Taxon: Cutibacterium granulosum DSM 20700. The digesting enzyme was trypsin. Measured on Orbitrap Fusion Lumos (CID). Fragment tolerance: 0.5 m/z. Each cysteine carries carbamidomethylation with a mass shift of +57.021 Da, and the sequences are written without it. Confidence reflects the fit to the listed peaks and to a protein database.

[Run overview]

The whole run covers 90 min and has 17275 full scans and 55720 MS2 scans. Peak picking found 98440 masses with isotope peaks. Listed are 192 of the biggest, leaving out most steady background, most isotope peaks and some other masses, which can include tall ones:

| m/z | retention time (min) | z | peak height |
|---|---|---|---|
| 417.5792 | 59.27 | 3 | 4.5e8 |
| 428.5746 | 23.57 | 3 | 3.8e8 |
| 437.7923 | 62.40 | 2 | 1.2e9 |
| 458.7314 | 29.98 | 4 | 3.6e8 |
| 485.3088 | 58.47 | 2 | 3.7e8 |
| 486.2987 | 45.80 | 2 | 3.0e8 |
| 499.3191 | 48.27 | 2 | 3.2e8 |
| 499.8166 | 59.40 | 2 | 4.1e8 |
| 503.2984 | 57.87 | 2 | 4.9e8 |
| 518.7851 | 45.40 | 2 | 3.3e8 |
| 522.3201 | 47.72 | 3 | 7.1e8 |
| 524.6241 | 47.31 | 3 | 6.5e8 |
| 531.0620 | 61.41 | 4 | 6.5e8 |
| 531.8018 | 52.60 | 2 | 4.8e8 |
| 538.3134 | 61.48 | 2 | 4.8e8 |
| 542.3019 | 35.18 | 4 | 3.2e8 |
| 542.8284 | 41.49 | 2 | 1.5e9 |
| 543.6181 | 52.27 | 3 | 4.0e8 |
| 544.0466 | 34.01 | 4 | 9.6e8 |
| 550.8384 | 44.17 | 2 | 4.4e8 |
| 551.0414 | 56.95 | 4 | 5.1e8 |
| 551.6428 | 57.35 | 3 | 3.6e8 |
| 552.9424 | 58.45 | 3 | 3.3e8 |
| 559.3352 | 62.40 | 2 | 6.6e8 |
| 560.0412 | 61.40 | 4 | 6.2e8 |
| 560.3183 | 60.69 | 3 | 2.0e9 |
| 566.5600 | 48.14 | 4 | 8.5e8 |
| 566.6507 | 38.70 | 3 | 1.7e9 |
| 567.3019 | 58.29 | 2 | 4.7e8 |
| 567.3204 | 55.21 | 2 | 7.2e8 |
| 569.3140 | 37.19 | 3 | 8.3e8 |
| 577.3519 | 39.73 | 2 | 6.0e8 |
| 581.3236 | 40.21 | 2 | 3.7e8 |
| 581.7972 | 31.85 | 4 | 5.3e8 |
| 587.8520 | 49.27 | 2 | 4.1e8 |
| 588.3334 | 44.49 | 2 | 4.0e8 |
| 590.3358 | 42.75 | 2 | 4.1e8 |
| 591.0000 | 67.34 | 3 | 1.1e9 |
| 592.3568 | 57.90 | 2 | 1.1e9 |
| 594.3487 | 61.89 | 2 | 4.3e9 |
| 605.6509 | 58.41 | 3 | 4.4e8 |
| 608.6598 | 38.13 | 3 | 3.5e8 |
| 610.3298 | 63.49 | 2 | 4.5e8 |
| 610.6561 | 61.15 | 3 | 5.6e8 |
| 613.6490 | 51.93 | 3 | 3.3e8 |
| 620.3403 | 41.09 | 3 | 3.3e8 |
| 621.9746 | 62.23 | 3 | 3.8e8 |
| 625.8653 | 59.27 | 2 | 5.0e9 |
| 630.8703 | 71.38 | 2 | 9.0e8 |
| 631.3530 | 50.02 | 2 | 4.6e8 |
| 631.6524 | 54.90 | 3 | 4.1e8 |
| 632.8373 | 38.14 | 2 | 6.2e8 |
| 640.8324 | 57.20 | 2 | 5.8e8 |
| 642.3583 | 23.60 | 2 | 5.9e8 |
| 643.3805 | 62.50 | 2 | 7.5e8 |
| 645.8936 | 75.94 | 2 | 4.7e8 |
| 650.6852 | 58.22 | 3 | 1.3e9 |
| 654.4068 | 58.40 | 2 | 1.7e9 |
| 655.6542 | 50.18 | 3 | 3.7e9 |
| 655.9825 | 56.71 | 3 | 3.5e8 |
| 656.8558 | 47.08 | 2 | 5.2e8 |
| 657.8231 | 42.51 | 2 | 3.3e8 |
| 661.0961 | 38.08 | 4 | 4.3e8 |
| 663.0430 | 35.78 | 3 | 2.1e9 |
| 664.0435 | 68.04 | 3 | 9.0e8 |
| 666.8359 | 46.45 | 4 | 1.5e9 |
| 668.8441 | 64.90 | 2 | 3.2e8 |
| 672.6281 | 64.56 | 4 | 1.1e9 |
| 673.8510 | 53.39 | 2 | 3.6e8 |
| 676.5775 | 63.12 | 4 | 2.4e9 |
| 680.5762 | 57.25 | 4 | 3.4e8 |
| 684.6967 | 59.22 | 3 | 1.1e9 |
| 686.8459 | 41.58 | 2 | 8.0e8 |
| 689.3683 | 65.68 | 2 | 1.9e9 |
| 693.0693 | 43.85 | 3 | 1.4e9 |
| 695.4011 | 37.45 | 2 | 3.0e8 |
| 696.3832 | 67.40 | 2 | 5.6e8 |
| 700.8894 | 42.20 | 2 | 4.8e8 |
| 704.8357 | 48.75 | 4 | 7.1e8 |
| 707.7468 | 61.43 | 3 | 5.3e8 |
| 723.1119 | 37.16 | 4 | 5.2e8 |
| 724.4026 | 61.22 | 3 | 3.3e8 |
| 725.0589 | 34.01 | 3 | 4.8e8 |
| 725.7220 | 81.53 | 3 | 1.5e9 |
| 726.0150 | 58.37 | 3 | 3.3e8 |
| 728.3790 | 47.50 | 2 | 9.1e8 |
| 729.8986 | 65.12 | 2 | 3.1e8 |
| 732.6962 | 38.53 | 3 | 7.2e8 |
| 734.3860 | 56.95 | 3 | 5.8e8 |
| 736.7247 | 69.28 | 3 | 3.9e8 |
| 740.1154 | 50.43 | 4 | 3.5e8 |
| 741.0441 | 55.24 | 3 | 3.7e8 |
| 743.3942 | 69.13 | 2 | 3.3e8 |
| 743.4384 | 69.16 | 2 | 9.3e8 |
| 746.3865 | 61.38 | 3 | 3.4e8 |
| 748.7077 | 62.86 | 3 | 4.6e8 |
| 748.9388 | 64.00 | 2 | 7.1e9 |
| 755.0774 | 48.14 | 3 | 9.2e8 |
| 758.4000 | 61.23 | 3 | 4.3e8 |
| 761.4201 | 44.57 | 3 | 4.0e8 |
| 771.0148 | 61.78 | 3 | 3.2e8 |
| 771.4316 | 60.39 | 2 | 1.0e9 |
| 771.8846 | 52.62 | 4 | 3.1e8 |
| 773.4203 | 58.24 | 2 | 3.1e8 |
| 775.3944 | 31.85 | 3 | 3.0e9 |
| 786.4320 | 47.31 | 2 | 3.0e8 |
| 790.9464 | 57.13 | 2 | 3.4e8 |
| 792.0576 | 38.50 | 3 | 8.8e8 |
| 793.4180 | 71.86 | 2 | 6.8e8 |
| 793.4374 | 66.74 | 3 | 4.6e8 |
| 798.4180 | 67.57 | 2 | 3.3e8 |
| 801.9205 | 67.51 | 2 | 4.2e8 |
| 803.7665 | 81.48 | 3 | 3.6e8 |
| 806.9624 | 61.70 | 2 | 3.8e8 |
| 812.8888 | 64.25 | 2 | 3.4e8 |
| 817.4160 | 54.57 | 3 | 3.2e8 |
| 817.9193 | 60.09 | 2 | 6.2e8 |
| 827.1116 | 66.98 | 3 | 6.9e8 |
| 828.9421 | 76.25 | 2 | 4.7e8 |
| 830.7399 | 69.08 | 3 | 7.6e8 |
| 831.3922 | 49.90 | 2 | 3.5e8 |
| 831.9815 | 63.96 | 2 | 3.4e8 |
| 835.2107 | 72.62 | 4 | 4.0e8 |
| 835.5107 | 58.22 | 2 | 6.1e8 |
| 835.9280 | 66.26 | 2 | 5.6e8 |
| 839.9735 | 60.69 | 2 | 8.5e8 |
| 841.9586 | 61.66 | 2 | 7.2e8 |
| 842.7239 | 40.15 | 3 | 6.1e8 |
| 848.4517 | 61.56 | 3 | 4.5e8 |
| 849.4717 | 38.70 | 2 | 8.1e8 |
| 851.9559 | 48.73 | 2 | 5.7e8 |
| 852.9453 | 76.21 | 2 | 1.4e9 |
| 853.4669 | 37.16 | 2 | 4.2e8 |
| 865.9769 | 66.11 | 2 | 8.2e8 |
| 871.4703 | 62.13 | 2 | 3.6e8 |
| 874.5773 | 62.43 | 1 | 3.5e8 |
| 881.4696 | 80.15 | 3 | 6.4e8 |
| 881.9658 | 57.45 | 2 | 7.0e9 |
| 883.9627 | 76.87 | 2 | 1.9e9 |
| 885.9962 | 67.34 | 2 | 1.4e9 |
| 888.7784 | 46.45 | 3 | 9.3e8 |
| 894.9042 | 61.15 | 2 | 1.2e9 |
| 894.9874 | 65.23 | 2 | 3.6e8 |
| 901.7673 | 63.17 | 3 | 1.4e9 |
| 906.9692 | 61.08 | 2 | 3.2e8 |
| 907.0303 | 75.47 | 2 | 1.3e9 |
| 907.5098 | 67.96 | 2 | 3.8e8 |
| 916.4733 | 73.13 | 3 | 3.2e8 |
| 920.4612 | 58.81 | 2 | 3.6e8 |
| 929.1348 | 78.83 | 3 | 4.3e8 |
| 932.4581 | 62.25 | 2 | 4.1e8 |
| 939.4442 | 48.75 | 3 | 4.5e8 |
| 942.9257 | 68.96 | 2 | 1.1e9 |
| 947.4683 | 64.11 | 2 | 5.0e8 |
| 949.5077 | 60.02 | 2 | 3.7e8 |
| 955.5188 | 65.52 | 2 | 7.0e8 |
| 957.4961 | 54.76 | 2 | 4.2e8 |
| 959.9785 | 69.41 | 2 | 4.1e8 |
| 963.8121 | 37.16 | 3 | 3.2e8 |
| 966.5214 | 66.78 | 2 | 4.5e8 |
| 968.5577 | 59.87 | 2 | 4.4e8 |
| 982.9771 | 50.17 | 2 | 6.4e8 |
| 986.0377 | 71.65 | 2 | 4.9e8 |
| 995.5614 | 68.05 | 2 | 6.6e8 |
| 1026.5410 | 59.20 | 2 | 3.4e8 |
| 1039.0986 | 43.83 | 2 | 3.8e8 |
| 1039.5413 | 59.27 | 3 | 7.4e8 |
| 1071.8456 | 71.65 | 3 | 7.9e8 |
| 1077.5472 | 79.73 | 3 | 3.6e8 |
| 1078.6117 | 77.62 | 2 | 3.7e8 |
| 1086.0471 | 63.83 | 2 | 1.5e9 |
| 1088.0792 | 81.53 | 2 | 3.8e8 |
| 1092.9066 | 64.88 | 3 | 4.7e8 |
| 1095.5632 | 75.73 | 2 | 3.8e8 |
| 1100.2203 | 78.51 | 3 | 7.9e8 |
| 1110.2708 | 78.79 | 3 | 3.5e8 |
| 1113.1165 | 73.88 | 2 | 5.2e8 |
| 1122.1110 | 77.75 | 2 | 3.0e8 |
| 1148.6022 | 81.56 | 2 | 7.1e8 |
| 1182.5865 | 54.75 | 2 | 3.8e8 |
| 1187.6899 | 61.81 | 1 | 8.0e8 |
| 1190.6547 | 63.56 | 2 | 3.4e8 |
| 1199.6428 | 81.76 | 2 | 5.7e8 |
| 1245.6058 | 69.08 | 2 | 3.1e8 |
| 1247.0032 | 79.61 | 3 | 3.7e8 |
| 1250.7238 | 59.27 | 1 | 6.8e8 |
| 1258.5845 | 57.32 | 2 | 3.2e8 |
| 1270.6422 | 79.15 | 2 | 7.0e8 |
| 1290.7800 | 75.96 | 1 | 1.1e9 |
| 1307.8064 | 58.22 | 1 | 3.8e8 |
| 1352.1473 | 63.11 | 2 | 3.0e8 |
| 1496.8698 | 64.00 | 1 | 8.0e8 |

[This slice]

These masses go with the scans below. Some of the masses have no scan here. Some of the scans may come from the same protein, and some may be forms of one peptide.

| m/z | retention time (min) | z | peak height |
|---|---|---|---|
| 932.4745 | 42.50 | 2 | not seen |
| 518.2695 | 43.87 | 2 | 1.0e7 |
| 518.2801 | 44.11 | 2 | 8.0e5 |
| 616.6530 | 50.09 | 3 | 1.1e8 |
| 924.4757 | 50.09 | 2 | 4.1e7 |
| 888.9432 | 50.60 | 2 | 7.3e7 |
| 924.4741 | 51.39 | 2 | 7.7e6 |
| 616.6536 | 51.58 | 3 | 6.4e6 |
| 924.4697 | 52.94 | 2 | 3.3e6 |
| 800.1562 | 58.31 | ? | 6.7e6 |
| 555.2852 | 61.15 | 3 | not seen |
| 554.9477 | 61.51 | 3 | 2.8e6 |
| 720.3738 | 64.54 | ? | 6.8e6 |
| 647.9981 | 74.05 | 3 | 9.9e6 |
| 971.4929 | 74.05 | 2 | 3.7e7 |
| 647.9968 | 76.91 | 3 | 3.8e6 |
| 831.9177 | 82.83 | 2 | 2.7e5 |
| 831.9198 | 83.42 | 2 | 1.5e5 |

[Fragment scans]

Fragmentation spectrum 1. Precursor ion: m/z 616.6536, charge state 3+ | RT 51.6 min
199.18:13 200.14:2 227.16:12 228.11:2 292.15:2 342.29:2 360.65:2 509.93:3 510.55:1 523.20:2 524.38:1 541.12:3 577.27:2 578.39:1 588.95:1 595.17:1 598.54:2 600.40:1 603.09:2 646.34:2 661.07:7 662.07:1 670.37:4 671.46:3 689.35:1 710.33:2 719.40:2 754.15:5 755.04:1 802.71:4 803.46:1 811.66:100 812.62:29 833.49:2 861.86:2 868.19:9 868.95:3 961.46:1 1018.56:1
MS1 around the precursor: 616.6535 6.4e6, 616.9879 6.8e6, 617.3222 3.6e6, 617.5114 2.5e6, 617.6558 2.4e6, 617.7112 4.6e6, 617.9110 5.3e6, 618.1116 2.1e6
Call: IIDSVMIELDGTDNKGK, near certain, 99%
From: Enolase (eno, U1F899)
Interpreted peaks: 199.18: a(2) | 227.16: b(2) | 342.29: b(3) | 661.07: y(12)++ | 754.15: y(14)++ | 811.66: y(15)++ | 868.19: y(16)++

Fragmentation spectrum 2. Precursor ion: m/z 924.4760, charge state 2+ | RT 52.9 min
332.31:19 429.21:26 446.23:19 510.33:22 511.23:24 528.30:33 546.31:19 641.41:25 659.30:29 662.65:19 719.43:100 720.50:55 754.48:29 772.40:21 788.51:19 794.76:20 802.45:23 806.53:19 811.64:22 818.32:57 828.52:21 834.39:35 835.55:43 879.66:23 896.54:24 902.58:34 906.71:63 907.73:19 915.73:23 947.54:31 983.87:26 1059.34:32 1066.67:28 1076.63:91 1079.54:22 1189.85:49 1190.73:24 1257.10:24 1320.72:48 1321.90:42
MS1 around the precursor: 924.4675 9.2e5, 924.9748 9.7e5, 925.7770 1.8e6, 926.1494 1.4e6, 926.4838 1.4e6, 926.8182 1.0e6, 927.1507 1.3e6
Call: IIDSVMIELDGTDNKGK, near certain, 99%
From: Enolase (eno, U1F899)
Interpreted peaks: 332.31: y(3) | 429.21: b(4) | 446.23: y(4) | 510.33: b(5)-H2O | 528.30: b(5) | 641.41: b(6)-H2O | 659.30: b(6) | 719.43: y(7) | 720.50: y(7) 13C | 754.48: b(7)-H2O | 772.40: b(7) | 802.45: y(15)-H2O++ | 811.64: y(15)++ | 834.39: y(8) | 915.73: p-H2O++ | 947.54: y(9) | 1076.63: y(10) | 1189.85: y(11) | 1190.73: y(11) 13C | 1320.72: y(12) | 1321.90: y(12) 13C

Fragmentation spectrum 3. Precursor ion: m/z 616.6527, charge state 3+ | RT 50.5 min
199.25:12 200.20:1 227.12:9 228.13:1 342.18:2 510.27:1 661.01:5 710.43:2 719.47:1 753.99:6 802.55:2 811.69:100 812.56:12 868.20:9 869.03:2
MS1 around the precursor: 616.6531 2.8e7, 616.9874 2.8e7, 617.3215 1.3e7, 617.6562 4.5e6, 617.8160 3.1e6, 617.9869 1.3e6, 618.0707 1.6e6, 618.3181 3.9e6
The same precursor as scan 1. The peaks in common include scan 1's b(2), b(3), y(12)++, y(14)++, y(15)++ and y(16)++.
Call: IIDSVMIELDGTDNKGK, very likely, 90%
From: Enolase (eno, U1F899)
Interpreted peaks: 199.25: a(2) | 227.12: b(2) | 342.18: b(3) | 661.01: y(12)++ | 753.99: y(14)++ | 811.69: y(15)++ | 868.20: y(16)++

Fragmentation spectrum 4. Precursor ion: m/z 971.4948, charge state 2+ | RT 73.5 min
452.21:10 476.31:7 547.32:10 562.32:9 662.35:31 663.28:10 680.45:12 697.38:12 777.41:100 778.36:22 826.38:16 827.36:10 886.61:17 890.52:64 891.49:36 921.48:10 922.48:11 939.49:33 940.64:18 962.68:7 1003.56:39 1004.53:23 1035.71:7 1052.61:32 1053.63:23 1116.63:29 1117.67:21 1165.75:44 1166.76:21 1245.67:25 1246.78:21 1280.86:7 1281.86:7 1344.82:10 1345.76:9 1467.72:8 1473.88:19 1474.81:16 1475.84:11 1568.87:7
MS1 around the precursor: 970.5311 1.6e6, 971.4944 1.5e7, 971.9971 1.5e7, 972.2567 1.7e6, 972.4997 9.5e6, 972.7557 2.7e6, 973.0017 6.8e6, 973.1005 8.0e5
Call: GNPTVEVEIILDDATEAR, near certain, 99%
From: Enolase (eno, U1F899)
Interpreted peaks: 452.21: b(5)-NH3 | 476.31: y(4) | 547.32: y(5) | 662.35: y(6) | 663.28: y(6) 13C | 680.45: b(7)-NH3 | 697.38: b(7) | 777.41: y(7) | 778.36: y(7) 13C | 826.38: b(8) | 827.36: b(8) 13C | 890.52: y(8) | 891.49: y(8) 13C | 921.48: b(9)-H2O | 922.48: b(9)-NH3 | 939.49: b(9) | 940.64: b(9) 13C | 962.68: p-H2O++ | 1003.56: y(9) | 1004.53: y(9) 13C | 1035.71: b(10)-NH3 | 1052.61: b(10) | 1053.63: b(10) 13C | 1116.63: y(10) | 1117.67: y(10) 13C | 1165.75: b(11) | 1166.76: b(11) 13C | 1245.67: y(11) | 1246.78: y(11) 13C | 1280.86: b(12) | 1281.86: b(12) 13C | 1344.82: y(12) | 1345.76: y(12) 13C | 1473.88: y(13) | 1474.81: y(13) 13C

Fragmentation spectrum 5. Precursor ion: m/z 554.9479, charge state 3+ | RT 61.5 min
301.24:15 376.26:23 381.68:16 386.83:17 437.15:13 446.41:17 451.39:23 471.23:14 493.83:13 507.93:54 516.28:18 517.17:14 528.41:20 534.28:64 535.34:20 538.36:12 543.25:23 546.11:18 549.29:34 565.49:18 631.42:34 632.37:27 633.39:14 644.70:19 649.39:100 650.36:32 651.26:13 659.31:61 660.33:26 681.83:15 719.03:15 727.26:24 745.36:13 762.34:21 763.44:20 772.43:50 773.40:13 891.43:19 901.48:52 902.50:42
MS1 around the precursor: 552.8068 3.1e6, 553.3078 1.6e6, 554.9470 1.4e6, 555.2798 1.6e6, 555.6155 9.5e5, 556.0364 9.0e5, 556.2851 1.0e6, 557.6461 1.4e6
Against scan 2, the neutral mass is about 185.12 Da lighter. Recurring here: scan 2's b(5), b(6) and b(7). Shifted by that mass, divided by the ion's charge: scan 2's y(7) to 534.28 (y(5) here), y(8) to 649.39 (y(6) here), y(9) to 762.34 (y(7) here), y(10) to 891.43 (y(8) here), y(15)++ to 719.03 (y(13)++ here).
Call: IIDSVMIELDGTDNK, near certain, 99%
From: Enolase (eno, U1F899)
Interpreted peaks: 376.26: y(3) | 381.68: y(7)++ | 386.83: b(7)++ | 446.41: y(8)++ | 451.39: b(8)++ | 507.93: b(9)++ | 516.28: y(5)-H2O | 528.41: b(5) | 534.28: y(5) | 535.34: y(5) 13C | 549.29: p-H2O+++ | 565.49: b(10)++ | 644.70: b(12)++ | 649.39: y(6) | 650.36: y(6) 13C | 659.31: b(6) | 660.33: b(6) 13C | 719.03: y(13)++ | 745.36: y(7)-NH3 | 762.34: y(7) | 772.43: b(7) | 773.40: b(7) 13C | 891.43: y(8) | 901.48: b(8)

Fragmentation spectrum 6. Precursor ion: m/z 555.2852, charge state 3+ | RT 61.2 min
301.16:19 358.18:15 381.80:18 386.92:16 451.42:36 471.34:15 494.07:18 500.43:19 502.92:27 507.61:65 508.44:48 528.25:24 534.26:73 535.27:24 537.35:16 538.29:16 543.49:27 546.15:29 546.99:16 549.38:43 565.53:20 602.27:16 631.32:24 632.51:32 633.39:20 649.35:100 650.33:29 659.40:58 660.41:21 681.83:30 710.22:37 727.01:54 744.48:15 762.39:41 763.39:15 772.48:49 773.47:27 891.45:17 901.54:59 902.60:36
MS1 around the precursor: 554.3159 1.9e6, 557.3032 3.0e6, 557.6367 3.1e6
Call: IIDSVMIELDGTDNK picked at isotope +1, very likely, 90%
From: Enolase (eno, U1F899)
Interpreted peaks: 358.18: y(3)-H2O | 381.80: y(7)++ | 386.92: b(7)++ | 451.42: b(8)++ | 502.92: y(9)++ | 507.61: b(9)++ | 528.25: b(5) | 534.26: y(5) | 535.27: y(5) 13C | 549.38: p-H2O+++ | 565.53: b(10)++ | 631.32: y(6)-H2O | 649.35: y(6) | 650.33: y(6) 13C | 659.40: b(6) | 660.41: b(6) 13C | 762.39: y(7) | 763.39: y(7) 13C | 772.48: b(7) | 773.47: b(7) 13C | 891.45: y(8) | 901.54: b(8) | 902.60: b(8) 13C

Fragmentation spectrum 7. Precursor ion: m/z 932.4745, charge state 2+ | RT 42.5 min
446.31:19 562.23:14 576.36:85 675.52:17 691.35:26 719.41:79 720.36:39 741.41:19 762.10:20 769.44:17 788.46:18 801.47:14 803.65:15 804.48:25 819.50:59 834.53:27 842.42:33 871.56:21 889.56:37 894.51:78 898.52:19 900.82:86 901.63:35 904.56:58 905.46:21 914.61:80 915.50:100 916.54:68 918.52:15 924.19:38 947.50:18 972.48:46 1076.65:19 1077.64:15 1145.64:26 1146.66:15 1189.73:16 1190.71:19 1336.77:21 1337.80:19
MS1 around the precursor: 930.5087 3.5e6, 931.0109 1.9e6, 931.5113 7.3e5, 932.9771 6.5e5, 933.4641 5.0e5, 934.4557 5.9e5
Relative to scan 2, this peptide measures about 16.00 Da heavier. Recurring here: that scan's y(4), y(7), y(8), y(9), y(10) and y(11). Moved by the same mass, divided by the ion's charge: that scan's b(6) to 675.52, b(7) to 788.46, y(12) to 1336.77, y(15)++ to 819.50.
Call: IIDSVM(+15.99)IELDGTDNKGK, near certain, 99%
From: Enolase (eno, U1F899)
Interpreted peaks: 446.31: y(4) | 675.52: b(6) | 719.41: y(7) | 720.36: y(7) 13C | 762.10: y(14)++ | 788.46: b(7) | 819.50: y(15)++ | 834.53: y(8) | 947.50: y(9) | 1076.65: y(10) | 1077.64: y(10) 13C | 1145.64: b(10) | 1146.66: b(10) 13C | 1189.73: y(11) | 1336.77: y(12) | 1337.80: y(12) 13C

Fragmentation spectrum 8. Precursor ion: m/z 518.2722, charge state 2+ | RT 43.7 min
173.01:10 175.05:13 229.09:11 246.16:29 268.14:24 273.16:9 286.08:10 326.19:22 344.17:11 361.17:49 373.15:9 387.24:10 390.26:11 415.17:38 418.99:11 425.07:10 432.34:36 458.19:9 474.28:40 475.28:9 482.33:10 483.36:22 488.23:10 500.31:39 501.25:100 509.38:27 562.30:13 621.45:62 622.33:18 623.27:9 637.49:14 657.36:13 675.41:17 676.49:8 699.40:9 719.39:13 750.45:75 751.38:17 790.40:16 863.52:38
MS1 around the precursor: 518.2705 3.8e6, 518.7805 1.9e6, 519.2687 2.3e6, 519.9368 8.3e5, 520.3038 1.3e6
Call: ATIEFIDAR, very likely, 90%
From: Enolase (eno, U1F899)
Interpreted peaks: 173.01: b(2) | 175.05: y(1) | 246.16: y(2) | 268.14: b(3)-H2O | 286.08: b(3) | 344.17: y(3)-NH3 | 361.17: y(3) | 387.24: a(4) | 415.17: b(4) | 432.34: y(7)++ | 474.28: y(4) | 475.28: y(4) 13C | 509.38: p-H2O++ | 562.30: b(5) | 621.45: y(5) | 622.33: y(5) 13C | 657.36: b(6)-H2O | 675.41: b(6) | 676.49: b(6) 13C | 750.45: y(6) | 751.38: y(6) 13C | 790.40: b(7) | 863.52: y(7)

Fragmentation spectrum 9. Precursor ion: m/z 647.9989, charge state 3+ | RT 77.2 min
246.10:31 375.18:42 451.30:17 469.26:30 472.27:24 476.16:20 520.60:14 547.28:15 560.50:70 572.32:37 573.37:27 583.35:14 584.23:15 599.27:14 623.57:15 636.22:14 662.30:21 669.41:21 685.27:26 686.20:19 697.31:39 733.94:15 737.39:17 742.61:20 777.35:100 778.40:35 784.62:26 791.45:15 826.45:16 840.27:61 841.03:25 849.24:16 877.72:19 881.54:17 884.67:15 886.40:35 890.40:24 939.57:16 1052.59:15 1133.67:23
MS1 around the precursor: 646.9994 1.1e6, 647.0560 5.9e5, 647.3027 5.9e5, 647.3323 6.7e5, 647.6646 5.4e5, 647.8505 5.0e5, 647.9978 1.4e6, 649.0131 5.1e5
The same neutral mass as scan 4, in a different charge state, but 4 min later. Recurring here: that scan's b(8), b(9), b(10), y(4), y(5), y(6), y(7) and y(8).
Call: GNPTVEVEIILDDATEAR, near certain, 99%
From: Enolase (eno, U1F899)
Interpreted peaks: 246.10: y(2) | 375.18: y(3) | 451.30: b(5)-H2O | 469.26: b(5) | 476.16: y(4) | 547.28: y(5) | 583.35: b(11)++ | 623.57: y(11)++ | 662.30: y(6) | 697.31: b(7) | 733.94: b(14)++ | 737.39: y(13)++ | 777.35: y(7) | 778.40: y(7) 13C | 784.62: b(15)++ | 826.45: b(8) | 849.24: b(16)++ | 884.67: b(17)++ | 886.40: y(16)++ | 890.40: y(8) | 939.57: b(9) | 1052.59: b(10)

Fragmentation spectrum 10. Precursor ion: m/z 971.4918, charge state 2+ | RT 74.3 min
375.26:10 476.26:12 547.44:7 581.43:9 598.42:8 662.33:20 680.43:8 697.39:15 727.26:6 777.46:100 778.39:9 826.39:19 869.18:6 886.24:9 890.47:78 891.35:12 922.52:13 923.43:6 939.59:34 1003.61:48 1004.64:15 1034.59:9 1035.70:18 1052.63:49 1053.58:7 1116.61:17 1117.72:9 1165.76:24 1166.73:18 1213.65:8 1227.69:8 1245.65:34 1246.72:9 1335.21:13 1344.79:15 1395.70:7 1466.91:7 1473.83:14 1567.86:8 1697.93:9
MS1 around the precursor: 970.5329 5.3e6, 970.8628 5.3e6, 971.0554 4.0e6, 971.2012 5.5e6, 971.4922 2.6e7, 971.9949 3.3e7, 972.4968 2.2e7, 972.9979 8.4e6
The same neutral mass as scan 9, in a different charge state, but 3 min earlier. The peaks in common include that scan's b(10), y(3), y(4), y(5), y(6), y(7), y(8) and y(16)++.
Call: GNPTVEVEIILDDATEAR, near certain, 99%
From: Enolase (eno, U1F899)
Interpreted peaks: 375.26: y(3) | 476.26: y(4) | 547.44: y(5) | 581.43: b(6)-NH3 | 598.42: b(6) | 662.33: y(6) | 680.43: b(7)-NH3 | 697.39: b(7) | 777.46: y(7) | 778.39: y(7) 13C | 826.39: b(8) | 886.24: y(16)++ | 890.47: y(8) | 891.35: y(8) 13C | 922.52: b(9)-NH3 | 923.43: b(9)-NH3 13C | 939.59: b(9) | 1003.61: y(9) | 1004.64: y(9) 13C | 1034.59: b(10)-H2O | 1035.70: b(10)-NH3 | 1052.63: b(10) | 1053.58: b(10) 13C | 1116.61: y(10) | 1117.72: y(10) 13C | 1165.76: b(11) | 1166.73: b(11) 13C | 1227.69: y(11)-H2O | 1245.65: y(11) | 1246.72: y(11) 13C | 1344.79: y(12) | 1395.70: b(13) | 1466.91: b(14) | 1473.83: y(13) | 1567.86: b(15)

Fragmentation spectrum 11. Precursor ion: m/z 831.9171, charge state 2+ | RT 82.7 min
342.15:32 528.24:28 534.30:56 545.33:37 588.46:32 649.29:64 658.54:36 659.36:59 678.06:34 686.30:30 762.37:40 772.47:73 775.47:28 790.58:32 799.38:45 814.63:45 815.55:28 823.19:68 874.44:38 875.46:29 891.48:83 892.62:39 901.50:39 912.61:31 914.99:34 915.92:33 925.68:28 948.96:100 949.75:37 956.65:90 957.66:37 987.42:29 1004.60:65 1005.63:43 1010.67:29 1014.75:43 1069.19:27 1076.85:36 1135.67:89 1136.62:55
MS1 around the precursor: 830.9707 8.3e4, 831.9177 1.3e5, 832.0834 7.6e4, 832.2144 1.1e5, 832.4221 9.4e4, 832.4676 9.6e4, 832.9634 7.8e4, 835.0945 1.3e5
Same neutral mass as scan 5, at another charge, but 21 min later. Recurring here: scan 5's b(5), b(6), b(7), b(8), y(5), y(6), y(7) and y(8).
Call: IIDSVMIELDGTDNK, near certain, 99%
From: Enolase (eno, U1F899)
Interpreted peaks: 342.15: b(3) | 528.24: b(5) | 534.30: y(5) | 649.29: y(6) | 659.36: b(6) | 762.37: y(7) | 772.47: b(7) | 775.47: y(14)++ | 823.19: p-H2O++ | 891.48: y(8) | 892.62: y(8) 13C | 901.50: b(8) | 987.42: y(9)-NH3 | 1004.60: y(9) | 1005.63: y(9) 13C | 1135.67: y(10) | 1136.62: y(10) 13C

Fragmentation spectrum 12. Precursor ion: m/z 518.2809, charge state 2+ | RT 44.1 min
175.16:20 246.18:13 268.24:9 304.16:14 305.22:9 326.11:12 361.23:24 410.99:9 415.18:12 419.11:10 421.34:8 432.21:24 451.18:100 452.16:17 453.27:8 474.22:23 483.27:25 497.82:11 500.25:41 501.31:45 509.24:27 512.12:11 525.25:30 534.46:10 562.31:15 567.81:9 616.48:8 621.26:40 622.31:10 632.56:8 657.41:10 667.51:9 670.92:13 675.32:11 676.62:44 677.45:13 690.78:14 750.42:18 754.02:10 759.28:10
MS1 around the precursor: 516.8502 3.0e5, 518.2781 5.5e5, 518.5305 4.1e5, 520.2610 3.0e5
Same precursor as scan 8 and at about the same time. The peaks in common include that scan's b(6), y(1), y(2), y(3), y(4), y(5), y(6) and y(7)++.
Call: ATIEFIDAR, very likely, 90%
From: Enolase (eno, U1F899)
Interpreted peaks: 175.16: y(1) | 246.18: y(2) | 268.24: b(3)-H2O | 361.23: y(3) | 415.18: b(4) | 432.21: y(7)++ | 474.22: y(4) | 509.24: p-H2O++ | 562.31: b(5) | 621.26: y(5) | 622.31: y(5) 13C | 657.41: b(6)-H2O | 675.32: b(6) | 750.42: y(6)

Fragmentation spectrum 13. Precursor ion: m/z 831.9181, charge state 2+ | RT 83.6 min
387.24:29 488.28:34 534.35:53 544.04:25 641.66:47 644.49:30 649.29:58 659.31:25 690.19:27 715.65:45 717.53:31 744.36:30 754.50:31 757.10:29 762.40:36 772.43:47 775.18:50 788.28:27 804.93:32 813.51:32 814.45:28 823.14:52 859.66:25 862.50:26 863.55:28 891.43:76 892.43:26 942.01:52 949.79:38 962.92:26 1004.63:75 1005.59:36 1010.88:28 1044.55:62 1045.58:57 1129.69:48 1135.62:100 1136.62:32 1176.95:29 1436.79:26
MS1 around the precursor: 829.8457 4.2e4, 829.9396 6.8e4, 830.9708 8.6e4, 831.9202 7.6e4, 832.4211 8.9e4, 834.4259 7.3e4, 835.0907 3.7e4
The same neutral mass as scan 5, in a different charge state, but 22 min later. Shared peaks include scan 5's b(6), b(7), y(5), y(6), y(7) and y(8).
Call: IIDSVMIELDGTDNK, near certain, 99%
From: Enolase (eno, U1F899)
Interpreted peaks: 534.35: y(5) | 649.29: y(6) | 659.31: b(6) | 754.50: b(7)-H2O | 762.40: y(7) | 772.43: b(7) | 823.14: p-H2O++ | 891.43: y(8) | 892.43: y(8) 13C | 1004.63: y(9) | 1005.59: y(9) 13C | 1129.69: b(10) | 1135.62: y(10) | 1136.62: y(10) 13C | 1436.79: y(13)

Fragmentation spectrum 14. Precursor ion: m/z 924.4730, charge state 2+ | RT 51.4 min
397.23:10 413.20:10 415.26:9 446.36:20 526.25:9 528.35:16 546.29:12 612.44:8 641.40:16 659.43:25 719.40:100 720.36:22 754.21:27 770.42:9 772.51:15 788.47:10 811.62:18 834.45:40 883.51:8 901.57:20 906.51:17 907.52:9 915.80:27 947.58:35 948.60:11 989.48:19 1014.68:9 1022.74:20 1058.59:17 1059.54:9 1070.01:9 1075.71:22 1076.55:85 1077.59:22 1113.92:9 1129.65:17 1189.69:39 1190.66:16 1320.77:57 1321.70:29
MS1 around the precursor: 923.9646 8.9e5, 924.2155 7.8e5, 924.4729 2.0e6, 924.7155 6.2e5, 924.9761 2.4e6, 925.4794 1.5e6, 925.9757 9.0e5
The same precursor as scan 2, but 2 min earlier. Recurring here: that scan's y(4), y(7), y(8), y(9), y(10), y(11), y(12) and y(15)++.
Call: IIDSVMIELDGTDNKGK, near certain, 99%
From: Enolase (eno, U1F899)
Interpreted peaks: 446.36: y(4) | 528.35: b(5) | 641.40: b(6)-H2O | 659.43: b(6) | 719.40: y(7) | 720.36: y(7) 13C | 754.21: y(14)++ | 772.51: b(7) | 811.62: y(15)++ | 834.45: y(8) | 883.51: b(8)-H2O | 901.57: b(8) | 915.80: p-H2O++ | 947.58: y(9) | 948.60: y(9) 13C | 1014.68: b(9) | 1058.59: y(10)-H2O | 1076.55: y(10) | 1077.59: y(10) 13C | 1129.65: b(10) | 1189.69: y(11) | 1190.66: y(11) 13C | 1320.77: y(12) | 1321.70: y(12) 13C

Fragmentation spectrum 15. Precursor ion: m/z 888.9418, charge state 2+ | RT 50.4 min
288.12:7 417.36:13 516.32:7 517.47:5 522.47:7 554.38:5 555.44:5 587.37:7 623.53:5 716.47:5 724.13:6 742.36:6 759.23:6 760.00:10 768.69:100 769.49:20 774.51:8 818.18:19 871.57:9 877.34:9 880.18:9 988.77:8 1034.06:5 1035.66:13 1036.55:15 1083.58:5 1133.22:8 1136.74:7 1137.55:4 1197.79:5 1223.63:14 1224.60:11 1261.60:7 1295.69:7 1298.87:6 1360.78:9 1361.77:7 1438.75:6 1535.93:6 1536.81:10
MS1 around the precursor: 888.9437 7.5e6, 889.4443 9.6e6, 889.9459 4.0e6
Call: AAVPSGASTGDFEAVELR, near certain, 99%
From: Enolase (eno, U1F899)
Interpreted peaks: 288.12: y(2) | 417.36: y(3) | 516.32: y(4) | 554.38: b(7) | 587.37: y(5) | 623.53: b(8)-H2O | 716.47: y(6) | 742.36: b(9) | 768.69: y(15)++ | 818.18: y(16)++ | 880.18: p-H2O++ | 1035.66: y(9) | 1136.74: y(10) | 1137.55: y(10) 13C | 1223.63: y(11) | 1224.60: y(11) 13C | 1261.60: b(14) | 1360.78: b(15) | 1361.77: b(15) 13C | 1438.75: y(14) | 1535.93: y(15)

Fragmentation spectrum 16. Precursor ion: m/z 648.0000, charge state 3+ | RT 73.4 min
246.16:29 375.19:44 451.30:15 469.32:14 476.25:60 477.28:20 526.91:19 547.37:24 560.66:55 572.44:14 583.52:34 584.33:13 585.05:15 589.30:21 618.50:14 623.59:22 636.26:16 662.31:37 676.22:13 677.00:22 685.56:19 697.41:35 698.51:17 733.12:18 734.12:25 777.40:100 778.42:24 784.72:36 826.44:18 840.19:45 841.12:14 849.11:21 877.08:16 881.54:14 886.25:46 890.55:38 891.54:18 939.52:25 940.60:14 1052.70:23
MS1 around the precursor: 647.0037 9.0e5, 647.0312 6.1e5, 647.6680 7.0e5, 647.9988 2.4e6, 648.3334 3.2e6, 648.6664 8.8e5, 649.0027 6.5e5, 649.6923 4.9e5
The same neutral mass as scan 4, in a different charge state and at about the same time. Shared peaks include that scan's b(8), b(9), b(10), y(4), y(5), y(6), y(7) and y(8).
Call: GNPTVEVEIILDDATEAR, near certain, 99%
From: Enolase (eno, U1F899)
Interpreted peaks: 246.16: y(2) | 375.19: y(3) | 451.30: b(5)-H2O | 469.32: b(5) | 476.25: y(4) | 477.28: y(4) 13C | 526.91: b(10)++ | 547.37: y(5) | 583.52: b(11)++ | 623.59: y(11)++ | 662.31: y(6) | 697.41: b(7) | 734.12: b(14)++ | 777.40: y(7) | 778.42: y(7) 13C | 784.72: b(15)++ | 826.44: b(8) | 840.19: b(16)-H2O++ | 849.11: b(16)++ | 877.08: y(16)-H2O++ | 886.25: y(16)++ | 890.55: y(8) | 891.54: y(8) 13C | 939.52: b(9) | 940.60: b(9) 13C | 1052.70: b(10)

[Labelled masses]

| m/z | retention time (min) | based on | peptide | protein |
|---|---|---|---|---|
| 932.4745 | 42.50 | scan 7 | IIDSVM(+15.99)IELDGTDNKGK | eno |
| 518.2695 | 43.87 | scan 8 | ATIEFIDAR | eno |
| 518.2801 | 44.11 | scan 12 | ATIEFIDAR | eno |
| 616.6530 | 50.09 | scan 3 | IIDSVMIELDGTDNKGK | eno |
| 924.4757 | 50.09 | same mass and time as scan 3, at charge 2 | IIDSVMIELDGTDNKGK | eno |
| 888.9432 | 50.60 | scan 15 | AAVPSGASTGDFEAVELR | eno |
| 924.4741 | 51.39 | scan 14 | IIDSVMIELDGTDNKGK | eno |
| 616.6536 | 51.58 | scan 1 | IIDSVMIELDGTDNKGK | eno |
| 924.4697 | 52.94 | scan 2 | IIDSVMIELDGTDNKGK | eno |
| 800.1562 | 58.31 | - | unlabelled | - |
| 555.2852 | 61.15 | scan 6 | IIDSVMIELDGTDNK picked at isotope +1 | eno |
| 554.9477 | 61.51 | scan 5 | IIDSVMIELDGTDNK | eno |
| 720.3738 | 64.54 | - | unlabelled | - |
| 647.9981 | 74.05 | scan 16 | GNPTVEVEIILDDATEAR | eno |
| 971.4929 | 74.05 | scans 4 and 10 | GNPTVEVEIILDDATEAR | eno |
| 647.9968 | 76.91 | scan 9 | GNPTVEVEIILDDATEAR | eno |
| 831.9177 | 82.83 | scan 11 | IIDSVMIELDGTDNK | eno |
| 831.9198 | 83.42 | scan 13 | IIDSVMIELDGTDNK | eno |

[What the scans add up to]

- Scans 1, 2, 3, 4, 5, 6, 7, 8, 9, 10, 11, 12, 13, 14, 15 and 16: 5 peptides of Enolase (eno, U1F899). These scans cover residues 2-10, 17-52 and 89-105 of its 426 residues.